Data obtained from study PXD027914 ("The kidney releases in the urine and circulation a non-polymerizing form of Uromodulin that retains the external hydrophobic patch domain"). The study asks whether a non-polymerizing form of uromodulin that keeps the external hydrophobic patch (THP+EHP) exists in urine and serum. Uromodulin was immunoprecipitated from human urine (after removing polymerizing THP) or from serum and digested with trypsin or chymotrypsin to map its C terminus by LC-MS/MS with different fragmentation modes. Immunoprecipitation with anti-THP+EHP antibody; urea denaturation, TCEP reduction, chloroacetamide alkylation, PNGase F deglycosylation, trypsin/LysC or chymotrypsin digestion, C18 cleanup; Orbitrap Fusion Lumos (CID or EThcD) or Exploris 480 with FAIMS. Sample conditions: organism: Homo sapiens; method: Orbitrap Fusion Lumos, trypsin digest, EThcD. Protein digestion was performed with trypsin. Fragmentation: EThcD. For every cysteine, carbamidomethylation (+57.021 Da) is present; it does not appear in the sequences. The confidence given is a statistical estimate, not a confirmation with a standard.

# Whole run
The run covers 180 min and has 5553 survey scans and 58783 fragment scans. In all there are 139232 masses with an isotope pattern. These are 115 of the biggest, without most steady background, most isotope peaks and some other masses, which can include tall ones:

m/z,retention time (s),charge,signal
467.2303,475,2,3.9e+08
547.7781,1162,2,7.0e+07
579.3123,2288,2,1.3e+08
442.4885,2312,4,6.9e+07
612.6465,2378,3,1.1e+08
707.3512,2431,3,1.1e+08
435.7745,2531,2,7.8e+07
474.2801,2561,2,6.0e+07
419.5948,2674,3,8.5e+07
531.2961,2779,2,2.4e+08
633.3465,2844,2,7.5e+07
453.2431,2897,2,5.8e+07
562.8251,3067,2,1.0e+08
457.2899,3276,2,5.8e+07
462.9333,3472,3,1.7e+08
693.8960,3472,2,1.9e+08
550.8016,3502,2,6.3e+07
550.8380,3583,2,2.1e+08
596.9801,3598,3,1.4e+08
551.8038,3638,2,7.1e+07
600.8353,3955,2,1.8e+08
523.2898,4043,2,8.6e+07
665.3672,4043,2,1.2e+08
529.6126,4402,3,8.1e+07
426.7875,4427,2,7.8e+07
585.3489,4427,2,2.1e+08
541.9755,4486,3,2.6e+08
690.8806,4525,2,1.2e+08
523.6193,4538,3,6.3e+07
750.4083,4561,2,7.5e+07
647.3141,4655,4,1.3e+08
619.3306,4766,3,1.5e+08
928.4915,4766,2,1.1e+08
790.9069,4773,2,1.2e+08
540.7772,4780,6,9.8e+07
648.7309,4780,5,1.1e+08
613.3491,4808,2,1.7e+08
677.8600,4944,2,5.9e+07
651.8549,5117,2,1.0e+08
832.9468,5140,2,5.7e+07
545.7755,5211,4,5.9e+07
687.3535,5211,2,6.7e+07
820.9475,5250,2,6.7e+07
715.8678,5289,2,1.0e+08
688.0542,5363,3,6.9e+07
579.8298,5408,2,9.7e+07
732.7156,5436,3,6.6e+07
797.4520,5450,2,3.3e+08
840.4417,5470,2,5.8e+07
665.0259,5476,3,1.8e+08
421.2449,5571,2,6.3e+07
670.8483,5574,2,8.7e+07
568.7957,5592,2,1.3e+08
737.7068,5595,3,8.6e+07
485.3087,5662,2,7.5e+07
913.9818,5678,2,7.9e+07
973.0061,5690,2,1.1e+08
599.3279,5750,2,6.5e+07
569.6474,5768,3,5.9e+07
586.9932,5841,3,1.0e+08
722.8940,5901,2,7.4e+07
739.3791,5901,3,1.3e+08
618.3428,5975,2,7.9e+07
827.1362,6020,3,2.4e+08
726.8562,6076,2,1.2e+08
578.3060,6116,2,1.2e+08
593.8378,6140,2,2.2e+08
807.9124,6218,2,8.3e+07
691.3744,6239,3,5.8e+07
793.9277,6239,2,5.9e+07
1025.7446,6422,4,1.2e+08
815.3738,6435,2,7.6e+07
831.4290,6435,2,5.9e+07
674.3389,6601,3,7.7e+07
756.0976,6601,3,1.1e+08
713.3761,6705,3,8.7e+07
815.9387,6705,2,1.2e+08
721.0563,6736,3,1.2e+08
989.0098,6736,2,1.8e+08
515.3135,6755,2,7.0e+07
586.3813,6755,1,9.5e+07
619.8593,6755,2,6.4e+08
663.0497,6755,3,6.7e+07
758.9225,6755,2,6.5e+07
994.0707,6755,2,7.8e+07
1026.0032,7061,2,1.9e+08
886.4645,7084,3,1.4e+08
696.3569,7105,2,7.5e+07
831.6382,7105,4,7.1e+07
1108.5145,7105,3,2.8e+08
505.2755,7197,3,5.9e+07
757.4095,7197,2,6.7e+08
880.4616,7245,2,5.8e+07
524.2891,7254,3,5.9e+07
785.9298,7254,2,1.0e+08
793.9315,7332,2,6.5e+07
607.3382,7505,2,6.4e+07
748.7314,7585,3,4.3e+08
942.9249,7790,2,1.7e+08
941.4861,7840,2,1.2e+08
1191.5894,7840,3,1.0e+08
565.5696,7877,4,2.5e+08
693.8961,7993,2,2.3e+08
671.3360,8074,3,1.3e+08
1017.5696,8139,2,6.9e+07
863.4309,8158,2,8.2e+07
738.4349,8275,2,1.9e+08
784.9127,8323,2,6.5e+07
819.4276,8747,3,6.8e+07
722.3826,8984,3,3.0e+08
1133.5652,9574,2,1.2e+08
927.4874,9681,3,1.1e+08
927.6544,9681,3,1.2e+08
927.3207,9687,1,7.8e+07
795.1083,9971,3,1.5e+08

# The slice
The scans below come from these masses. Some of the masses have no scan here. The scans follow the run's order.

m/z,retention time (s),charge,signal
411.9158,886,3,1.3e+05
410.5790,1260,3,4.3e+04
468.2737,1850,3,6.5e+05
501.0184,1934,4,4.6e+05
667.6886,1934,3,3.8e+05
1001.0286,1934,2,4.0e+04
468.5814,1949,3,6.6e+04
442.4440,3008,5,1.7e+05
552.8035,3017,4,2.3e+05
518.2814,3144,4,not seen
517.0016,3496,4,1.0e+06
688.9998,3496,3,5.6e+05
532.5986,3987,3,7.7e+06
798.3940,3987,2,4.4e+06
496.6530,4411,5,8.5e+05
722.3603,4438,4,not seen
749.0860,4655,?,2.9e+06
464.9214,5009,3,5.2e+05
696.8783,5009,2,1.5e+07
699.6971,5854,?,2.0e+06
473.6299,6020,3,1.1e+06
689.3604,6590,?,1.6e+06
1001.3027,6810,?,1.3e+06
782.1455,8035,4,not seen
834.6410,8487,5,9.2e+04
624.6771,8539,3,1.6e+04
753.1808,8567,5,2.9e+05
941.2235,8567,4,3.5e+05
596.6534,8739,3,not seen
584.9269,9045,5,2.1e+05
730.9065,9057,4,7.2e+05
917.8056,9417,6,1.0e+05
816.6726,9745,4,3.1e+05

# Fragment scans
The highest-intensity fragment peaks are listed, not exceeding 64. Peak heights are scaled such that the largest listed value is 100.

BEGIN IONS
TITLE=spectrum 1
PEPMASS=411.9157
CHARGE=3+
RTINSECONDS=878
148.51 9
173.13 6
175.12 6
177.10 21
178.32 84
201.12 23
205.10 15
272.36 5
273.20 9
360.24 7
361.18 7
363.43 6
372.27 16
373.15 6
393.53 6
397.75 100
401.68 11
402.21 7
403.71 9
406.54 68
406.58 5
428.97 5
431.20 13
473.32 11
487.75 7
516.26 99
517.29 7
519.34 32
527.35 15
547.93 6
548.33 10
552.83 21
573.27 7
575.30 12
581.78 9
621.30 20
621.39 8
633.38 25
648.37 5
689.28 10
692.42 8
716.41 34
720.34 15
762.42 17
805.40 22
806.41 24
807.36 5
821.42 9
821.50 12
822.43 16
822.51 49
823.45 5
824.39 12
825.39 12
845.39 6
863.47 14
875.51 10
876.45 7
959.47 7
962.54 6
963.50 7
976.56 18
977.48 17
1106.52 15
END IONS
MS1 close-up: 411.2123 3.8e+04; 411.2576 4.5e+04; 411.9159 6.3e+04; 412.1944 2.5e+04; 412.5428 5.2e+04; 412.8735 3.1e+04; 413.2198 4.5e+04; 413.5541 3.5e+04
Assignments: 360.24: z3, 473.32: z4, 716.41: z6, 863.47: z7, 962.54: z8, 273.20: c2, 372.27: c3, 519.34: c4, 633.38: c5, 762.42: c6, 875.51: c7, 976.56: c8, 552.83: c9²⁺
ID: RVVFNEITKK
Certainty: 99%
Not ruled out: none found

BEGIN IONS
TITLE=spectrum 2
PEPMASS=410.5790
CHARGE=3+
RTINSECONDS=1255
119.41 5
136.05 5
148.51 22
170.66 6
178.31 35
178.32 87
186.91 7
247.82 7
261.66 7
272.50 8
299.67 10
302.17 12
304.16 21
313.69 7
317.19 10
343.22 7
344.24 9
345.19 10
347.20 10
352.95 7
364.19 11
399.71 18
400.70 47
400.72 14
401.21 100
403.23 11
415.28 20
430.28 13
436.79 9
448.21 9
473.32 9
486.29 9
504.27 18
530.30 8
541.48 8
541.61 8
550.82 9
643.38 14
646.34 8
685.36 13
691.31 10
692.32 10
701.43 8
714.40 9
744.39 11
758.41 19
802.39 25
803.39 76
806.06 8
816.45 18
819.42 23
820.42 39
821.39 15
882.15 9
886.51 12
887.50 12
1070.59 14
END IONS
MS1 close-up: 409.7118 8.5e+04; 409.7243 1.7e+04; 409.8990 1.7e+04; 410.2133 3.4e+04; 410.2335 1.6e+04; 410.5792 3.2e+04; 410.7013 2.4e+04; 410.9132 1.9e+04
Assignments: 473.32: z4, 701.43: z6, 816.45: z7, 887.50: z8, 313.69: b6²⁺, 344.24: c3, 415.28: c4, 530.30: c5, 643.38: c6, 758.41: c7, 886.51: c8, 550.82: c10²⁺
ID: RAVADIDKLTK
Certainty: 99%
Not ruled out: none found

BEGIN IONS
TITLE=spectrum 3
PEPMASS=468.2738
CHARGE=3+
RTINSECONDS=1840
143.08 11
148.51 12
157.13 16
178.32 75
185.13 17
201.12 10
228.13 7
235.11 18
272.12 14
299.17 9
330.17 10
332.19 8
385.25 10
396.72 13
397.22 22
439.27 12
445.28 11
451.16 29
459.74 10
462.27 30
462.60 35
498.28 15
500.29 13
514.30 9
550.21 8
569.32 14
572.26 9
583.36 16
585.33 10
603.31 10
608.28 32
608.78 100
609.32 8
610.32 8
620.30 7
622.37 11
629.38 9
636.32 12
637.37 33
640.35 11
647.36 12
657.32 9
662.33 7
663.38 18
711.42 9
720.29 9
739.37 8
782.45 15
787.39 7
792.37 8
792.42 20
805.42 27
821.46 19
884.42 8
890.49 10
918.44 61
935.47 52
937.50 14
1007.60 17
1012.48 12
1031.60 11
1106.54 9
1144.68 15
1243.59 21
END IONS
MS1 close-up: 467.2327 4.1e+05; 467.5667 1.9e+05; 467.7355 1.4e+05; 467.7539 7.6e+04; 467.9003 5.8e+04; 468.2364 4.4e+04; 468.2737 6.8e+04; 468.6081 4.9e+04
Assignments: 583.36: z5, 711.42: z6, 782.45: z7, 1007.60: z9, 629.38: z11²⁺, 397.22: c3, 622.37: c5, 821.46: c7, 1031.60: c9, 1144.68: c10, 637.37: c11²⁺, 462.27: precursor-H2O³⁺, 462.60: precursor-H2O³⁺ isotope
ID: EHLKPAQLPLEK
Certainty: 99%
Not ruled out: none found
Another precursor seems to contribute: AAEFAIGQK/2 at m/z 467.75, with 143.08: b2, 272.12: b3, 332.19: y3, 445.28: y4, 603.31: b6, 663.38: y6, 792.42: y7

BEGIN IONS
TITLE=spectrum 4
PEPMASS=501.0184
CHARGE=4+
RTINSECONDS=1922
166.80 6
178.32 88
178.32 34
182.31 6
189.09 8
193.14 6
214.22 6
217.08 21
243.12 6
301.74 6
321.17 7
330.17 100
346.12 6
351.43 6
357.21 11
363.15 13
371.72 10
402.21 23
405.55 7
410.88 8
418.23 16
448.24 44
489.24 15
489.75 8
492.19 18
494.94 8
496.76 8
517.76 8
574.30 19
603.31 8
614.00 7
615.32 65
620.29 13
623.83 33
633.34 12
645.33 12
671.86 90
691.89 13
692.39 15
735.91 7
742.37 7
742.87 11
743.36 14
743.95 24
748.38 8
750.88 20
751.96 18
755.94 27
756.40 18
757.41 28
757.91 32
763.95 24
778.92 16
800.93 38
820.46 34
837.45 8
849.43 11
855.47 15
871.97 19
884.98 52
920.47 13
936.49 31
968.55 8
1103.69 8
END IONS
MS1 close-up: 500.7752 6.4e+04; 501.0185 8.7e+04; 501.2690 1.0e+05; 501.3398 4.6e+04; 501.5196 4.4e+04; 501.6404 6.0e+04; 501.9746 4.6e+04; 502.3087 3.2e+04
Assignments: 418.23: y4, 330.17: y7²⁺, 763.95: y16²⁺, 402.21: z4, 489.24: z5, 756.40: z8, 855.47: z9, 968.55: z10, 691.89: z15²⁺, 755.94: z16²⁺, 820.46: z17²⁺, 884.98: z18²⁺, 633.34: z19³⁺, 217.08: b2, 346.12: b3, 615.32: b12²⁺, 671.86: b13²⁺, 448.24: b13³⁺, 363.15: c3, 492.19: c4, 620.29: c5, 748.38: c6, 849.43: c7, 920.47: c8, 517.76: c10²⁺, 574.30: c11²⁺, 623.83: c12²⁺, 757.41: c15²⁺, 800.93: c16²⁺, 871.97: c18²⁺, 936.49: c19²⁺, 321.17: y7-H2O²⁺, 189.09: a2, 496.76: precursor-NH3⁴⁺, 692.39: z15²⁺ isotope, 757.91: c15²⁺ isotope
ID: SEEEKKTAGGIVLPGSAAEK
Certainty: 99%
Not ruled out: none found

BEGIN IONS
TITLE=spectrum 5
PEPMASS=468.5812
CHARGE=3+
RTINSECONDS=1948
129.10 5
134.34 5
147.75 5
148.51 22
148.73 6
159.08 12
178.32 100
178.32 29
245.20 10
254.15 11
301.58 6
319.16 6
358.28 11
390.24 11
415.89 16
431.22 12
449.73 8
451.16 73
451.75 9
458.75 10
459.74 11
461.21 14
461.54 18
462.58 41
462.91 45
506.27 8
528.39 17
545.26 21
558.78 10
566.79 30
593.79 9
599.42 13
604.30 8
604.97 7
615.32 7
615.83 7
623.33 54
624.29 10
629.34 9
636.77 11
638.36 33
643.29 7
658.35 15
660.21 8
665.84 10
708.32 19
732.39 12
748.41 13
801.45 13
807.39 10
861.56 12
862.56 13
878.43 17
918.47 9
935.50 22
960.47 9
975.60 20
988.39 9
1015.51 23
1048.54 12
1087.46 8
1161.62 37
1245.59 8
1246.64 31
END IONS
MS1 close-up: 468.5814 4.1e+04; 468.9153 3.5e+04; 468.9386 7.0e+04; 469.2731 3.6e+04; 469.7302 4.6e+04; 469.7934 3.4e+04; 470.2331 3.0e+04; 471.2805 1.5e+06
Assignments: 506.27: y4, 748.41: y6, 451.75: y8²⁺, 566.79: y10²⁺, 623.33: y11²⁺, 415.89: y11³⁺, 604.30: z5, 732.39: z6, 1015.51: z9, 558.78: z10²⁺, 665.84: z12²⁺, 159.08: b2, 449.73: b9²⁺, 390.24: c4, 801.45: c8, 1246.64: c12, 254.15: b3-H2O, 615.32: c6-H, 462.58: precursor-H2O³⁺, 462.91: precursor-H2O³⁺ isotope
ID: GTLTEPGKNSPFR
Certainty: 99%
Not ruled out: none found

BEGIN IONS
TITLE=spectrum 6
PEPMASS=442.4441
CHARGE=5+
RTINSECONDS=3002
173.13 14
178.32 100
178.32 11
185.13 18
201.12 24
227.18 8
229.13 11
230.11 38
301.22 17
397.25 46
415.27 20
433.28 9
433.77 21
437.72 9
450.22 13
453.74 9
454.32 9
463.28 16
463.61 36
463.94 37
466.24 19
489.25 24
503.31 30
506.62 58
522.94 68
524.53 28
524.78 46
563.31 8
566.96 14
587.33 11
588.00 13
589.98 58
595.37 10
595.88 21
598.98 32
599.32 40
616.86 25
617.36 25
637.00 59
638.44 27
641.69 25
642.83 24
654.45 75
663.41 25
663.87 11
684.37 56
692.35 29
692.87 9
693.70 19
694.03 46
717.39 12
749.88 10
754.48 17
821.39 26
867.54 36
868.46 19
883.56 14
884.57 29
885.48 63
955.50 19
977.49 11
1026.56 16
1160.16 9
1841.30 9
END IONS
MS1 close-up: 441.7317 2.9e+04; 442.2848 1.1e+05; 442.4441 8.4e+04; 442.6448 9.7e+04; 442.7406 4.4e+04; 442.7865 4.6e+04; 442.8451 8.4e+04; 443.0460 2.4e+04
Assignments: 466.24: y3, 450.22: z3, 563.31: z4, 692.35: z5, 821.39: z6, 977.49: z7, 489.25: z7²⁺, 642.83: z10²⁺, 749.88: z12²⁺, 598.98: z15³⁺, 637.00: z16³⁺, 693.70: z18³⁺, 301.22: c3, 415.27: c4, 463.28: c9²⁺, 616.86: c12²⁺, 463.61: c13³⁺, 506.62: c14³⁺, 587.33: c16³⁺, 641.69: c17³⁺, 684.37: c18³⁺, 463.94: c13³⁺ isotope, 599.32: z15³⁺ isotope, 617.36: c12²⁺ isotope, 694.03: z18³⁺ isotope
ID: IGINAPKDVAVHREEIYQR
Certainty: 99%
Not ruled out: none found

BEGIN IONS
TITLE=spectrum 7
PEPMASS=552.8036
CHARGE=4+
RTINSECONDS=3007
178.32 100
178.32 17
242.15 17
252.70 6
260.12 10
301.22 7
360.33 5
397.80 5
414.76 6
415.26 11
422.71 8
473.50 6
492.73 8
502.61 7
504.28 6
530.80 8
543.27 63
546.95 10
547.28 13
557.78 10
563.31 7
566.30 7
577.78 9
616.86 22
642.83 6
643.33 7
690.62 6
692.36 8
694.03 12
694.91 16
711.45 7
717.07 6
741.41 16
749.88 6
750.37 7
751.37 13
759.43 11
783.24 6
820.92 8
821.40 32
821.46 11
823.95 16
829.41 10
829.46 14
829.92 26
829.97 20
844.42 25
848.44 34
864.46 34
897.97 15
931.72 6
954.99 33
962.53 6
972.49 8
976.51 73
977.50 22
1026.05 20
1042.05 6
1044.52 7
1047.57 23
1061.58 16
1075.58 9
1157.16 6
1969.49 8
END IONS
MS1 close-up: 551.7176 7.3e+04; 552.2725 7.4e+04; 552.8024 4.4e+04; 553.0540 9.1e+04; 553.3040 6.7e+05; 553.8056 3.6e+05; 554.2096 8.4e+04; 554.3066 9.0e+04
Same neutral mass as scan 6, in a different charge state and at about the same time. The peaks in common include scan 6's c3, c4, c12²⁺, z4, z5, z7, z10²⁺ and z12²⁺.
Assignments: 563.31: z4, 692.36: z5, 977.50: z7, 557.78: z8²⁺, 642.83: z10²⁺, 749.88: z12²⁺, 897.97: z15²⁺, 954.99: z16²⁺, 301.22: c3, 415.26: c4, 711.45: c7, 616.86: c12²⁺, 694.91: c13²⁺, 759.43: c14²⁺, 823.95: c15²⁺, 1026.05: c18²⁺, 962.53: b10-NH3, 643.33: z10²⁺ isotope
ID: IGINAPKDVAVHREEIYQR
Certainty: 99%
Not ruled out: none found

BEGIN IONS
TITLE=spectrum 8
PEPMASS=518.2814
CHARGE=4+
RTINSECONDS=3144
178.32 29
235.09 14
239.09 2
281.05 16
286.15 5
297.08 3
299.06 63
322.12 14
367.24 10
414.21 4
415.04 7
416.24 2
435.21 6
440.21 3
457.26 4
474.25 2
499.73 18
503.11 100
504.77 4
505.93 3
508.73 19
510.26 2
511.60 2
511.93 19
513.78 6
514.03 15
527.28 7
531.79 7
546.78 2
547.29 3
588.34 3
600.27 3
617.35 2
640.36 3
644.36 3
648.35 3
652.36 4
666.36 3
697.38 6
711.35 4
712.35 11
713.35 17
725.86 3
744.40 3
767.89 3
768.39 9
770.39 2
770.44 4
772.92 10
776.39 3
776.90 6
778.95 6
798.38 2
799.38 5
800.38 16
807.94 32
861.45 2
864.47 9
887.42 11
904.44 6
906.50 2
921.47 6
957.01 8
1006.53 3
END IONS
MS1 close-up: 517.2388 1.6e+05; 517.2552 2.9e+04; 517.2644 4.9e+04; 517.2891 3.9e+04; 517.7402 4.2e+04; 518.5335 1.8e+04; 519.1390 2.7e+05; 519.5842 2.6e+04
Assignments: 531.79: y9²⁺, 588.34: y10²⁺, 416.24: y11³⁺, 652.36: y12²⁺, 457.26: z4, 474.25: z8²⁺, 644.36: z12²⁺, 772.92: z15²⁺, 921.47: z17²⁺, 504.77: b10²⁺, 367.24: c3, 527.28: c4, 640.36: c5, 697.38: c6, 807.94: c15²⁺, 864.47: c16²⁺, 957.01: c18²⁺, 513.78: precursor-H2O⁴⁺, 514.03: precursor-NH3⁴⁺
ID: VLHCLGSGALVQPHQLQGR
Certainty: 99%
Not ruled out: none found
Another precursor seems to contribute: HTMDLLSSE/2 at m/z 516.74, with 235.09: y2, 322.12: y3, 435.21: y4, 711.35: b6, 798.38: b7

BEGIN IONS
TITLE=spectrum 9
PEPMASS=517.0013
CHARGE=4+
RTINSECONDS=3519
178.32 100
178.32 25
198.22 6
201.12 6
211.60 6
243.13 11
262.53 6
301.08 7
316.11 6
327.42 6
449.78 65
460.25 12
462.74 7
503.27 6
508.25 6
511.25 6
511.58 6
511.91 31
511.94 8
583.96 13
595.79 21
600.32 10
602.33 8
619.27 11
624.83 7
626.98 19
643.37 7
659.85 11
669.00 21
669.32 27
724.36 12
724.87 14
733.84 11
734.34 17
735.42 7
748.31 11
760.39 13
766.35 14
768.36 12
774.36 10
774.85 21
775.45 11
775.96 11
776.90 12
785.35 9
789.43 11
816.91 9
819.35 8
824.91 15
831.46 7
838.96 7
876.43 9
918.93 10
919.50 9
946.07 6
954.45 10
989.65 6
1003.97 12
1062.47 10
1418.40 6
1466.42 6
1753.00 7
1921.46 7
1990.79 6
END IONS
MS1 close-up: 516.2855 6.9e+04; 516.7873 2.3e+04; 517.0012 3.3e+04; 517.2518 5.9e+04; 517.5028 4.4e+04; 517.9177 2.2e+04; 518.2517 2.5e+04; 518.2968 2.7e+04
Assignments: 824.91: y15²⁺, 583.96: y16³⁺, 626.98: y17³⁺, 600.32: z6, 876.43: z8, 659.85: z12²⁺, 724.36: z13²⁺, 816.91: z15²⁺, 316.11: b3, 619.27: c6, 748.31: c7, 819.35: c8, 1062.47: c10, 595.79: c11²⁺, 669.32: c12²⁺, 733.84: c13²⁺, 918.93: c17²⁺, 954.45: c18²⁺, 724.87: z13²⁺ isotope, 734.34: c13²⁺ isotope
ID: DAETNAEADKKFEELAGAR
Certainty: 99%
Not ruled out: none found

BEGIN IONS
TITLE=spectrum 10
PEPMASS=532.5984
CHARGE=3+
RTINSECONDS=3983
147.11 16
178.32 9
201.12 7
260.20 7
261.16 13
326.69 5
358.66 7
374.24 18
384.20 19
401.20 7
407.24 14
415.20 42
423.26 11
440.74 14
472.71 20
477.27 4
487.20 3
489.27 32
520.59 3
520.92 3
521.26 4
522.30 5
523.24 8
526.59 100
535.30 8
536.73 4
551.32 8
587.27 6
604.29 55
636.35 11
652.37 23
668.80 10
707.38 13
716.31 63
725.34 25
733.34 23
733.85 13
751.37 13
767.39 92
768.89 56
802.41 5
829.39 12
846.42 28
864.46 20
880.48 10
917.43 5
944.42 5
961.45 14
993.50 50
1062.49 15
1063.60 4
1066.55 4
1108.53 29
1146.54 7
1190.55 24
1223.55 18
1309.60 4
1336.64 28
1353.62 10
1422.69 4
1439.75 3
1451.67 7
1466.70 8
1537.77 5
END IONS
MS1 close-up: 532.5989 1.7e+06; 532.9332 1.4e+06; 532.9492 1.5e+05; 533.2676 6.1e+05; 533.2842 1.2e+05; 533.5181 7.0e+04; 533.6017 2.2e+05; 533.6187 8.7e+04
Assignments: 147.11: y1, 260.20: y2, 423.26: y3, 551.32: y4, 652.37: y5, 326.69: y5²⁺, 767.39: y6, 384.20: y6²⁺, 880.48: y7, 440.74: y7²⁺, 407.24: z3, 535.30: z4, 636.35: z5, 751.37: z6, 864.46: z7, 993.50: z8, 1108.53: z9, 1223.55: z10, 1336.64: z11, 1451.67: z12, 587.27: b5, 716.31: b6, 358.66: b6²⁺, 829.39: b7, 415.20: b7²⁺, 944.42: b8, 472.71: b8²⁺, 523.24: b9²⁺, 668.80: b11²⁺, 725.34: b12²⁺, 261.16: c2, 374.24: c3, 489.27: c4, 604.29: c5, 733.34: c6, 846.42: c7, 961.45: c8, 1062.49: c9, 1190.55: c10, 1353.62: c11, 1466.70: c12, 733.85: c12²⁺, 526.59: precursor-H2O³⁺
ID: KDLDDEIDTQYLK
Certainty: 99%
Not ruled out: none found

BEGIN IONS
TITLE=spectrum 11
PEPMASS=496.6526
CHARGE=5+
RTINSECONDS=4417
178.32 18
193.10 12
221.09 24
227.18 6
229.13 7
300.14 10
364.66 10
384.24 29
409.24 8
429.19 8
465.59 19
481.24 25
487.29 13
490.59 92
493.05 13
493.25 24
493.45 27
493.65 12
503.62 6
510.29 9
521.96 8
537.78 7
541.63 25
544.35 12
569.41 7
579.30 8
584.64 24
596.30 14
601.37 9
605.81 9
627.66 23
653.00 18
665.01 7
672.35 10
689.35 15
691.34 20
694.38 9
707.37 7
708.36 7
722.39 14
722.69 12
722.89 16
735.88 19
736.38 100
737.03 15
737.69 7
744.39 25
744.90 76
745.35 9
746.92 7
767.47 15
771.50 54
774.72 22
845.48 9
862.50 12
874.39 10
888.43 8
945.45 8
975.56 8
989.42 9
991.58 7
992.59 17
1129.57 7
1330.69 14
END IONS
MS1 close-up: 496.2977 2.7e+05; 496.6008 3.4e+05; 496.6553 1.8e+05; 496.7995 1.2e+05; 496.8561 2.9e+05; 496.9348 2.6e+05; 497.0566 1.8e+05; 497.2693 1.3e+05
Assignments: 465.59: y12³⁺, 541.63: y14³⁺, 584.64: y15³⁺, 627.66: y16³⁺, 689.35: y18³⁺, 409.24: z3, 694.38: z6, 579.30: z15³⁺, 665.01: z17³⁺, 745.35: c7, 874.39: c8, 989.42: c9, 596.30: c16³⁺, 653.00: c18³⁺, 691.34: c19³⁺, 737.03: c20³⁺, 774.72: c21³⁺, 493.05: precursor-H2O⁵⁺, 493.25: precursor-NH3⁵⁺, 493.45: precursor-NH3⁵⁺ isotope, 493.65: precursor-NH3⁵⁺ 2nd isotope
ID: INADGQEEDIPLTHVHLGDHLR
Certainty: 99%
Not ruled out: none found

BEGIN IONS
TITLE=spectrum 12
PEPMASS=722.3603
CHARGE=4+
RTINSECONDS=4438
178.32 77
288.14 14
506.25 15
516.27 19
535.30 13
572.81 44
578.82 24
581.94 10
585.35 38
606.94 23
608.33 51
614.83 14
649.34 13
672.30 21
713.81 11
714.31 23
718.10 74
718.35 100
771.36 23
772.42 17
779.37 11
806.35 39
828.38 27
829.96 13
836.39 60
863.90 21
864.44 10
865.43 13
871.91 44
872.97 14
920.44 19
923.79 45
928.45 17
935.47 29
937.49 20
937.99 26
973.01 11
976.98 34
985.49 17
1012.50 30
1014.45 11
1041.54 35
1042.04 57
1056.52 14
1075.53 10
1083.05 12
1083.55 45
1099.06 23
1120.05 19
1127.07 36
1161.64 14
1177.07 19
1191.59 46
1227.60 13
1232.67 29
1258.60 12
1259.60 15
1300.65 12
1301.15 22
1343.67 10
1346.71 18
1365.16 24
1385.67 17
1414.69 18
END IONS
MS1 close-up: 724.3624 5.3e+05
Assignments: 672.30: y12²⁺, 779.37: y14²⁺, 836.39: y15²⁺, 871.91: y16²⁺, 928.45: y17²⁺, 288.14: z2, 506.25: z4, 806.35: z7, 1014.45: z9, 771.36: z14²⁺, 828.38: z15²⁺, 863.90: z16²⁺, 920.44: z17²⁺, 976.98: z18²⁺, 1012.50: z19²⁺, 1120.05: z21²⁺, 1177.07: z22²⁺, 1258.60: z23²⁺, 923.79: z25³⁺, 516.27: b9²⁺, 572.81: b10²⁺, 608.33: b11²⁺, 772.42: b14²⁺, 535.30: c4, 649.34: c5, 935.47: c8, 1161.64: c10, 1232.67: c11, 1346.71: c12, 872.97: c16²⁺, 937.49: c17²⁺, 973.01: c18²⁺, 1041.54: c19²⁺, 1127.07: c21²⁺, 1191.59: c22²⁺, 1300.65: c24²⁺, 1365.16: c25²⁺, 713.81: y13-H2O²⁺, 714.31: y13-NH3²⁺, 718.10: precursor-NH3⁴⁺, 718.35: precursor-NH3⁴⁺ isotope, 937.99: c17²⁺ isotope, 1042.04: c19²⁺ isotope, 1301.15: c24²⁺ isotope
ID: TRPYNQSALIANITPSEAHNGEAFER
Certainty: 99%
Not ruled out: none found

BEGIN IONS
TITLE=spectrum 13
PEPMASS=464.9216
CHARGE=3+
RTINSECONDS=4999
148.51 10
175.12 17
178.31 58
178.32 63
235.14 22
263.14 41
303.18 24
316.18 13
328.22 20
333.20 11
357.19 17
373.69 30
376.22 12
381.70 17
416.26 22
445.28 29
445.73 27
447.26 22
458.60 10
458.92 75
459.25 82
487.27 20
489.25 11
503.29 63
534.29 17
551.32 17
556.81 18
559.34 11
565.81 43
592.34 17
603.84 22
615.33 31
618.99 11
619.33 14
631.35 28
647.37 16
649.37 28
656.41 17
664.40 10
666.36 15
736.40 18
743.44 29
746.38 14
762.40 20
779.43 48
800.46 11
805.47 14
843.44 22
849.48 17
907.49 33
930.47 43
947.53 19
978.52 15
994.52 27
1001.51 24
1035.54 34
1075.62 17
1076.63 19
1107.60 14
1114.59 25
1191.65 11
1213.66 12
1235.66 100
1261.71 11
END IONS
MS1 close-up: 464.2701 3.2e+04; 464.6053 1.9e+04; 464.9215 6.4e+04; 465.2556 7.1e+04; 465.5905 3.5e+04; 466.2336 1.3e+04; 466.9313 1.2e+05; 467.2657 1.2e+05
Assignments: 175.12: y1, 303.18: y2, 416.26: y3, 503.29: y4, 631.35: y5, 316.18: y5²⁺, 746.38: y6, 373.69: y6²⁺, 565.81: y10²⁺, 487.27: z4, 615.33: z5, 843.44: z7, 930.47: z8, 1001.51: z9, 1114.59: z10, 1213.66: z11, 263.14: b2, 376.22: b3, 447.26: b4, 534.29: b5, 647.37: b6, 762.40: b7, 551.32: c5, 664.40: c6, 779.43: c7, 907.49: c8, 994.52: c9, 1107.60: c10, 1235.66: c11, 556.81: y10-H2O²⁺, 235.14: a2, 458.92: precursor-H2O³⁺, 459.25: precursor-H2O³⁺ isotope
ID: YVLASLDQSLQR
Certainty: 99%
Not ruled out: none found

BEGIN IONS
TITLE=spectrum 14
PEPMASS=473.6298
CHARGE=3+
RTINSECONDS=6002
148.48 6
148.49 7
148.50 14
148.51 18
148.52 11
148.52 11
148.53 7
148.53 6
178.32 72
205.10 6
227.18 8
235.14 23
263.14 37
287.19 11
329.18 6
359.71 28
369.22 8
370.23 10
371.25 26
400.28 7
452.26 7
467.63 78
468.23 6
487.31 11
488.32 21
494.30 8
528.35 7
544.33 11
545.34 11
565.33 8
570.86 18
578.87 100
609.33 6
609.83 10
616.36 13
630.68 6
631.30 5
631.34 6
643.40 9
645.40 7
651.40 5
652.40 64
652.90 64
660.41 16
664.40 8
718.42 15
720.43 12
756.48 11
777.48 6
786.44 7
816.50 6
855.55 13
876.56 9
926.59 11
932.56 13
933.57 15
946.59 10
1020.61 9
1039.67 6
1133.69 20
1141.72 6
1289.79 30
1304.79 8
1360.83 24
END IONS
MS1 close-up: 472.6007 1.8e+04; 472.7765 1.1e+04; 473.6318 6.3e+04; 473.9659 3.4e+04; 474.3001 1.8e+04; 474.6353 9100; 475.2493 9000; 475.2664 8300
Assignments: 528.35: y10²⁺, 578.87: y11²⁺, 660.41: y12²⁺, 287.19: z2, 400.28: z3, 487.31: z4, 544.33: z5, 643.40: z6, 756.48: z7, 855.55: z8, 926.59: z9, 1039.67: z10, 570.86: z11²⁺, 652.40: z12²⁺, 263.14: b2, 494.30: c4, 565.33: c5, 664.40: c6, 777.48: c7, 876.56: c8, 933.57: c9, 1020.61: c10, 1133.69: c11, 1289.79: c12, 645.40: c12²⁺, 651.40: y12-H2O²⁺, 488.32: z4+H, 545.34: z5+H, 1304.79: z12+H, 932.56: c9-H, 235.14: a2, 467.63: precursor-H2O³⁺, 652.90: z12²⁺ isotope
ID: VYTIAVLVGSLRK
Certainty: 98%
Not ruled out: none found

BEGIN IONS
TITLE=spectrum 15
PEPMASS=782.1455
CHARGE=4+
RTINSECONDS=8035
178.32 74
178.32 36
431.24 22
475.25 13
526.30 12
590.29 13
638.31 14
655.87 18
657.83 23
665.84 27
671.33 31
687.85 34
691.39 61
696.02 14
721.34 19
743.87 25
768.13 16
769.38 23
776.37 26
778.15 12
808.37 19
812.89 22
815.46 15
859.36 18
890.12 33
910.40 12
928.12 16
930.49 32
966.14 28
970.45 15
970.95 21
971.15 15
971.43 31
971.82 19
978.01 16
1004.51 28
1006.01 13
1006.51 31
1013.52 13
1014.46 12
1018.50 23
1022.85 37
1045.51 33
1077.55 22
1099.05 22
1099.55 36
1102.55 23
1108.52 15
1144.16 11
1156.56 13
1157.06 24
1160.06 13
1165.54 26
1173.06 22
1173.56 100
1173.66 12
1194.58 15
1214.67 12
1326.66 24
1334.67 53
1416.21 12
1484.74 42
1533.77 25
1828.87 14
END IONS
Assignments: 665.84: y11²⁺, 1334.67: y23²⁺, 890.12: y23³⁺, 971.15: y25³⁺, 657.83: z11²⁺, 1006.01: z17²⁺, 1099.05: z19²⁺, 1326.66: z23²⁺, 475.25: c4, 815.46: c7, 930.49: c8, 1045.51: c9, 1160.06: c20²⁺, 1416.21: c25²⁺, 1484.74: c26²⁺, 776.37: b14-NH3²⁺, 1006.51: z17²⁺ isotope, 1099.55: z19²⁺ isotope
ID: TLNELLNDDAGRQQLNDIYDSLNVVHR
Certainty: 45%
Not ruled out: TLNELLNDDAGRQQLNDLYDSLNVVHR, 45%
Mass alone cannot separate the I and L versions.

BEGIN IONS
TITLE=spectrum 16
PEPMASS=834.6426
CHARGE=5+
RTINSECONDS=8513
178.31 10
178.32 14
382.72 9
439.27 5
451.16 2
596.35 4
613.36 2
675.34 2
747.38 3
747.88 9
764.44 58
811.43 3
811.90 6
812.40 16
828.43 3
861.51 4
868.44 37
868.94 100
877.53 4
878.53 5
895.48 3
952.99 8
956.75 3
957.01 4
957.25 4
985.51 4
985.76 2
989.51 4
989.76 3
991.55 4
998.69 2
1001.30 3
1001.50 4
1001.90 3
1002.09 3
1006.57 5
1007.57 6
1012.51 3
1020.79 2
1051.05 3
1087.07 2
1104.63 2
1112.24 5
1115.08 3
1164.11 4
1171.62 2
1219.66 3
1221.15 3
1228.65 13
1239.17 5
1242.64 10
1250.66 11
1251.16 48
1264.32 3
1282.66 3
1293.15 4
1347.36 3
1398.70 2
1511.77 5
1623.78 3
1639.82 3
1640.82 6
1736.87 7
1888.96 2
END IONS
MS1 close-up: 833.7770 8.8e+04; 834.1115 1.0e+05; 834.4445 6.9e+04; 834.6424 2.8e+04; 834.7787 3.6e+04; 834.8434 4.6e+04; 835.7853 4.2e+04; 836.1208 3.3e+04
Assignments: -
ID: not identified

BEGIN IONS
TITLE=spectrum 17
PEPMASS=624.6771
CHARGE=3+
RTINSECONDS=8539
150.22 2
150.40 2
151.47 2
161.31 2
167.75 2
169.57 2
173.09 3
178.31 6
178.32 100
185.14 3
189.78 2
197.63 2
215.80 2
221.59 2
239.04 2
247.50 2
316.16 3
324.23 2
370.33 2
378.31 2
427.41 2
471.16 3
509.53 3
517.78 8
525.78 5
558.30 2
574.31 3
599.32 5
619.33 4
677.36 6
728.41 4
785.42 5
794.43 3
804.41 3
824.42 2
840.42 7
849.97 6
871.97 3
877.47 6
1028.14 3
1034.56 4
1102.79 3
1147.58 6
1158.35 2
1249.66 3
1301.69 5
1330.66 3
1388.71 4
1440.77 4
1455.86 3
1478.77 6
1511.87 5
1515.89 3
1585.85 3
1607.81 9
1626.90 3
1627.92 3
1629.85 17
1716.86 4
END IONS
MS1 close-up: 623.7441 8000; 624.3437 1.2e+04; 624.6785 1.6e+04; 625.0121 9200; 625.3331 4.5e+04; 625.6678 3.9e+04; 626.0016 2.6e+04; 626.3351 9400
Assignments: -
ID: none found

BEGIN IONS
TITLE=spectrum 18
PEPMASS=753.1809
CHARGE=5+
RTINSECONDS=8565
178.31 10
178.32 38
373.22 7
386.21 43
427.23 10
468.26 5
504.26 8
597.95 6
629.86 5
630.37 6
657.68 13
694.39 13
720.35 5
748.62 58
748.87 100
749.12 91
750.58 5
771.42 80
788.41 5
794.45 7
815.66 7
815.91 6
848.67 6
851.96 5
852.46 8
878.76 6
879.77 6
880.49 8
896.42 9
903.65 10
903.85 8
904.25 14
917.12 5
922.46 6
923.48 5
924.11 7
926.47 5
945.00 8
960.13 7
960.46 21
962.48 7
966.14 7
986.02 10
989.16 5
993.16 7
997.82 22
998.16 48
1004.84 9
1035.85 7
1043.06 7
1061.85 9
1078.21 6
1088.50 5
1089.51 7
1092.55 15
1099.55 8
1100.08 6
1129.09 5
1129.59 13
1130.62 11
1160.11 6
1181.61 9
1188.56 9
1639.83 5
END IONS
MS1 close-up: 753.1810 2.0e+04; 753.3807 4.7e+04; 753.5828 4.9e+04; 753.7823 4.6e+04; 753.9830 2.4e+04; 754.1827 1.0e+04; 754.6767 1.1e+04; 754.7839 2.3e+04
Assignments: 373.22: y3, 504.26: y4, 771.42: y7, 386.21: y7²⁺, 896.42: y16²⁺, 1088.50: z19²⁺, 1188.56: z21²⁺, 924.11: z24³⁺, 986.02: b17²⁺, 657.68: b17³⁺, 960.13: b25³⁺, 997.82: b26³⁺, 468.26: c4, 880.49: c8, 629.86: c11²⁺, 694.39: c12²⁺, 794.45: c14²⁺, 851.96: c15²⁺, 945.00: c16²⁺, 1043.06: c18²⁺, 1100.08: c19²⁺, 1181.61: c20²⁺, 1035.85: c27³⁺, 1092.55: c29³⁺, 630.37: c11²⁺ isotope, 852.46: c15²⁺ isotope, 960.46: b25³⁺ isotope, 998.16: b26³⁺ isotope
ID: LAHELLADLHKETVDWVPNYDGTEMIPAVMPTR
Certainty: 99%
Not ruled out: none found

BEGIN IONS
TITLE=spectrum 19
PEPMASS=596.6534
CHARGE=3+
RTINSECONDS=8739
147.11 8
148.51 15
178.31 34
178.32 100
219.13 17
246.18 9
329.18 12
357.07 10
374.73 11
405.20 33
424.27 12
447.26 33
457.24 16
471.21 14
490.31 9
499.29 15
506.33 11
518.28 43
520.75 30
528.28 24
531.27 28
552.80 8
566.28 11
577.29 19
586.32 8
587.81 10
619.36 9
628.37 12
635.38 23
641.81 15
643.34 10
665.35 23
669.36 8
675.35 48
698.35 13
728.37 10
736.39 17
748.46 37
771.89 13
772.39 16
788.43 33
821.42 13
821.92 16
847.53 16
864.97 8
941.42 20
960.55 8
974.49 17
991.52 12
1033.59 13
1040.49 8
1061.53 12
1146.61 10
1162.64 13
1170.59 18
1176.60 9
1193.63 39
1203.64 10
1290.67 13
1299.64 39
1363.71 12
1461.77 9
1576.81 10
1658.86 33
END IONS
Assignments: 147.11: y1, 246.18: y2, 506.33: y4, 635.38: y5, 748.46: y6, 374.73: y6²⁺, 847.53: y7, 424.27: y7²⁺, 1033.59: y9, 1162.64: y10, 1363.71: y13, 490.31: z4, 619.36: z5, 960.55: z8, 1146.61: z10, 1203.64: z11, 1290.67: z12, 941.42: b10, 1040.49: b11, 329.18: c3, 499.29: c5, 586.32: c6, 643.34: c7, 772.39: c8, 1170.59: c12, 1299.64: c13, 1658.86: c16, 1461.77: z14+H, 1576.81: z15+H
ID: VPDIGSGEGEVIELFVK
Certainty: 99%
Not ruled out: none found

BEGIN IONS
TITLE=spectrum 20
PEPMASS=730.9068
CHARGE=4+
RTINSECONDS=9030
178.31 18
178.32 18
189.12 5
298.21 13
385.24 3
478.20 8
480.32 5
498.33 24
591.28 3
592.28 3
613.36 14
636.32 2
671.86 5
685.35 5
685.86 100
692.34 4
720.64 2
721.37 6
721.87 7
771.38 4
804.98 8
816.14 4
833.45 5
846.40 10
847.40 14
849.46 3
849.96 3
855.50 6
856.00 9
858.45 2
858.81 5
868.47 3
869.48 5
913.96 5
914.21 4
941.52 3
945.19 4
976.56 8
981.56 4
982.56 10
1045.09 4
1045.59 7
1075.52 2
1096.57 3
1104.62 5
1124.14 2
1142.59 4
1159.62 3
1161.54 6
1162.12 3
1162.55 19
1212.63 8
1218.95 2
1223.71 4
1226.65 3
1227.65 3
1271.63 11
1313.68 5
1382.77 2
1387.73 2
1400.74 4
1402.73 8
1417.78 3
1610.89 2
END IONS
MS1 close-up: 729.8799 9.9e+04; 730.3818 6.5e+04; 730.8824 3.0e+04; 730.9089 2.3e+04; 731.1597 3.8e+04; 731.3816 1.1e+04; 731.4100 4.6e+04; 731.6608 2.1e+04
Assignments: 804.98: z15²⁺, 855.50: z16²⁺, 976.56: z18²⁺, 1045.09: z19²⁺, 858.81: z23³⁺, 945.19: z26³⁺, 833.45: c8, 1212.63: c11, 1313.68: c12, 1610.89: c15, 849.46: c16²⁺, 941.52: c18²⁺, 1104.62: c21²⁺, 1162.12: c22²⁺, 1226.65: c23²⁺, 1223.71: y11-NH3, 849.96: c16²⁺ isotope, 856.00: z16²⁺ isotope, 1045.59: z19²⁺ isotope
ID: ASATESLRHEITALLSLATPKDEVVLR
Certainty: 90%
Not ruled out: none found
Another precursor seems to contribute: LALSIDPSALCEVA/2 at m/z 729.88, with 189.12: y2, 298.21: b3, 385.24: b4, 478.20: y4, 498.33: b5, 591.28: y5, 613.36: b6, 846.40: y8, 868.47: b9, 981.56: b10, 1161.54: y11

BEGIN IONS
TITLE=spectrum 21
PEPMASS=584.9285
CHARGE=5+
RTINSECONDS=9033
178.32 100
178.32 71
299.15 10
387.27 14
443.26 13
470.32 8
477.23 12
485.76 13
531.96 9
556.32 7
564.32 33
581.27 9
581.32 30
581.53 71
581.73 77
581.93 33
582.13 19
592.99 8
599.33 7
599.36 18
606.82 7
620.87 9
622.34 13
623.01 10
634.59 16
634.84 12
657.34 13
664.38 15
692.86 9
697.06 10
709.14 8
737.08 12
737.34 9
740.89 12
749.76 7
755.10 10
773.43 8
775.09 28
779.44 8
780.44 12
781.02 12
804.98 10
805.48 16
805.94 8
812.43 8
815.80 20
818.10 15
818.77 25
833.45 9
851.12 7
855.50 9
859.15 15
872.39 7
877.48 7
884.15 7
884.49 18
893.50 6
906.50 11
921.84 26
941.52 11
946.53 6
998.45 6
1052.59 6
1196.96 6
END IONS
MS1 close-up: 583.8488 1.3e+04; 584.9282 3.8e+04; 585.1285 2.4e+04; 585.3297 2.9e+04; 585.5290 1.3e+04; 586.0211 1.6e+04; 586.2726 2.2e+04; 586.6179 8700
The same neutral mass as scan 20, in a different charge state and at about the same time. The peaks in common include that scan's c8, c18²⁺, z15²⁺ and z16²⁺.
Assignments: 387.27: y3, 564.32: y10²⁺, 620.87: y11²⁺, 664.38: y12²⁺, 443.26: y12³⁺, 470.32: z4, 599.36: z5, 556.32: z10²⁺, 804.98: z15²⁺, 855.50: z16²⁺, 697.06: z19³⁺, 815.80: z22³⁺, 740.89: b14²⁺, 531.96: b15³⁺, 622.34: b18³⁺, 812.43: b23³⁺, 477.23: c5, 833.45: c8, 485.76: c9²⁺, 606.82: c11²⁺, 657.34: c12²⁺, 692.86: c13²⁺, 805.94: c15²⁺, 941.52: c18²⁺, 775.09: c22³⁺, 818.10: c23³⁺, 851.12: c24³⁺, 884.15: c25³⁺, 921.84: c26³⁺, 581.32: precursor-H2O⁵⁺, 581.53: precursor-NH3⁵⁺, 581.73: precursor-NH3⁵⁺ isotope, 581.93: precursor-NH3⁵⁺ 2nd isotope, 582.13: precursor-NH3⁵⁺ 3rd isotope, 805.48: z15²⁺ isotope, 884.49: c25³⁺ isotope
ID: ASATESLRHEITALLSLATPKDEVVLR
Certainty: 99%
Not ruled out: none found

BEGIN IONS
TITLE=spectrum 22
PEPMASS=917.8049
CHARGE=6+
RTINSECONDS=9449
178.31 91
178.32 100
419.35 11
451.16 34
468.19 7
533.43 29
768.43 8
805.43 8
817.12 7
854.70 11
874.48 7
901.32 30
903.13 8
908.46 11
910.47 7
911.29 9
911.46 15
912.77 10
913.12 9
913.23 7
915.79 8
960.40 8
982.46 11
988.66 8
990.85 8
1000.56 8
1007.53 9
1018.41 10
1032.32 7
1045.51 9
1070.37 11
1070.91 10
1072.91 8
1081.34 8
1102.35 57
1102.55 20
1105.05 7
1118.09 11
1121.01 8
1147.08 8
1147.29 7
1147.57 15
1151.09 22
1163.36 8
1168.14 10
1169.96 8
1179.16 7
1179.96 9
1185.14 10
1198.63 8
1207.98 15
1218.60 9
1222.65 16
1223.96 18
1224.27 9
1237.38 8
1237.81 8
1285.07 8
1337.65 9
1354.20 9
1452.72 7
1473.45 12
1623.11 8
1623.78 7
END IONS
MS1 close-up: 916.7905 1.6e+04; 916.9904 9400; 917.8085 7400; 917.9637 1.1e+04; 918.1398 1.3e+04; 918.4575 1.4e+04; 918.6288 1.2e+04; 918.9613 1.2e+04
Assignments: -
ID: no reliable match

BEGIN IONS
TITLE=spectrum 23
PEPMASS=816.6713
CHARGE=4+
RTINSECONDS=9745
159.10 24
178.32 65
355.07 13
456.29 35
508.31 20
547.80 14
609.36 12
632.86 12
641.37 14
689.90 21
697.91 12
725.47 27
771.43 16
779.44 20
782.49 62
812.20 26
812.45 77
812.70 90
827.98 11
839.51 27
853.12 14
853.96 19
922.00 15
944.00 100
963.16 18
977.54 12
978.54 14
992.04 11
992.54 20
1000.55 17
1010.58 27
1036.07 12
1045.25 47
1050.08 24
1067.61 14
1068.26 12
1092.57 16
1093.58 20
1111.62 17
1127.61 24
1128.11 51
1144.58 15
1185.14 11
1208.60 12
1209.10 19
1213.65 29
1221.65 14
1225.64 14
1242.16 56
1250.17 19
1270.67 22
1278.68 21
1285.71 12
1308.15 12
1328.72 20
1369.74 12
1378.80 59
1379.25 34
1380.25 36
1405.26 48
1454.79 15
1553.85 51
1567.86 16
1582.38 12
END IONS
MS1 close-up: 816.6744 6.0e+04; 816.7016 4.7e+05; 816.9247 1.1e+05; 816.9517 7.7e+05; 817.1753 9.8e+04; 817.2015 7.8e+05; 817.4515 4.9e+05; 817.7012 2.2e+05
Assignments: 159.10: z1, 1144.58: z19²⁺, 1208.60: z20²⁺, 1308.15: z22²⁺, 977.54: c9, 1092.57: c10, 978.54: c9 isotope, 1093.58: c10 isotope, 1209.10: z20²⁺ isotope
ID: LTFGLTAQQDEIKTGVYTVDEIFDFTRR
Certainty: 30%
Not ruled out: LTFGITAQQDEIKTGVYTVDEIFDFTRR, 30%; other, 40%
Mass alone cannot separate the I and L versions.

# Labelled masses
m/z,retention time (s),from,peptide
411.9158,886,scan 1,RVVFNEITKK
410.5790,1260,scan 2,RAVADIDKLTK
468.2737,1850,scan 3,EHLKPAQLPLEK
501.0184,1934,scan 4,SEEEKKTAGGIVLPGSAAEK
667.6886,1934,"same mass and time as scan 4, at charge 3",SEEEKKTAGGIVLPGSAAEK
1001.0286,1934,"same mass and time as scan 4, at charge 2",SEEEKKTAGGIVLPGSAAEK
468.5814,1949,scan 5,GTLTEPGKNSPFR
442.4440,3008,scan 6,IGINAPKDVAVHREEIYQR
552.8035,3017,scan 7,IGINAPKDVAVHREEIYQR
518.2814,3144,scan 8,VLHCLGSGALVQPHQLQGR
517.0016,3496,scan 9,DAETNAEADKKFEELAGAR
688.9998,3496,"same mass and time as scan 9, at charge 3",DAETNAEADKKFEELAGAR
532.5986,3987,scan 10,KDLDDEIDTQYLK
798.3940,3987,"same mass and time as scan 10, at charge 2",KDLDDEIDTQYLK
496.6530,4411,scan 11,INADGQEEDIPLTHVHLGDHLR
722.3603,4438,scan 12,TRPYNQSALIANITPSEAHNGEAFER
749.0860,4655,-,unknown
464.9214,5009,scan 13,YVLASLDQSLQR
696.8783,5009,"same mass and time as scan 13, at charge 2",YVLASLDQSLQR
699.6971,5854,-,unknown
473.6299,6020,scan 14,VYTIAVLVGSLRK
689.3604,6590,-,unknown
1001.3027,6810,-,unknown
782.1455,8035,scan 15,TLNELLNDDAGRQQLNDIYDSLNVVHR (I or L uncertain)
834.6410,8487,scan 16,unknown
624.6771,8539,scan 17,unknown
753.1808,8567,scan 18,LAHELLADLHKETVDWVPNYDGTEMIPAVMPTR
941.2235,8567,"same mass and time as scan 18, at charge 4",LAHELLADLHKETVDWVPNYDGTEMIPAVMPTR
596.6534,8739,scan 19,VPDIGSGEGEVIELFVK
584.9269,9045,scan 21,ASATESLRHEITALLSLATPKDEVVLR
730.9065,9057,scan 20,ASATESLRHEITALLSLATPKDEVVLR
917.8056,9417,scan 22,unknown
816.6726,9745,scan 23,LTFGLTAQQDEIKTGVYTVDEIFDFTRR (only a guess)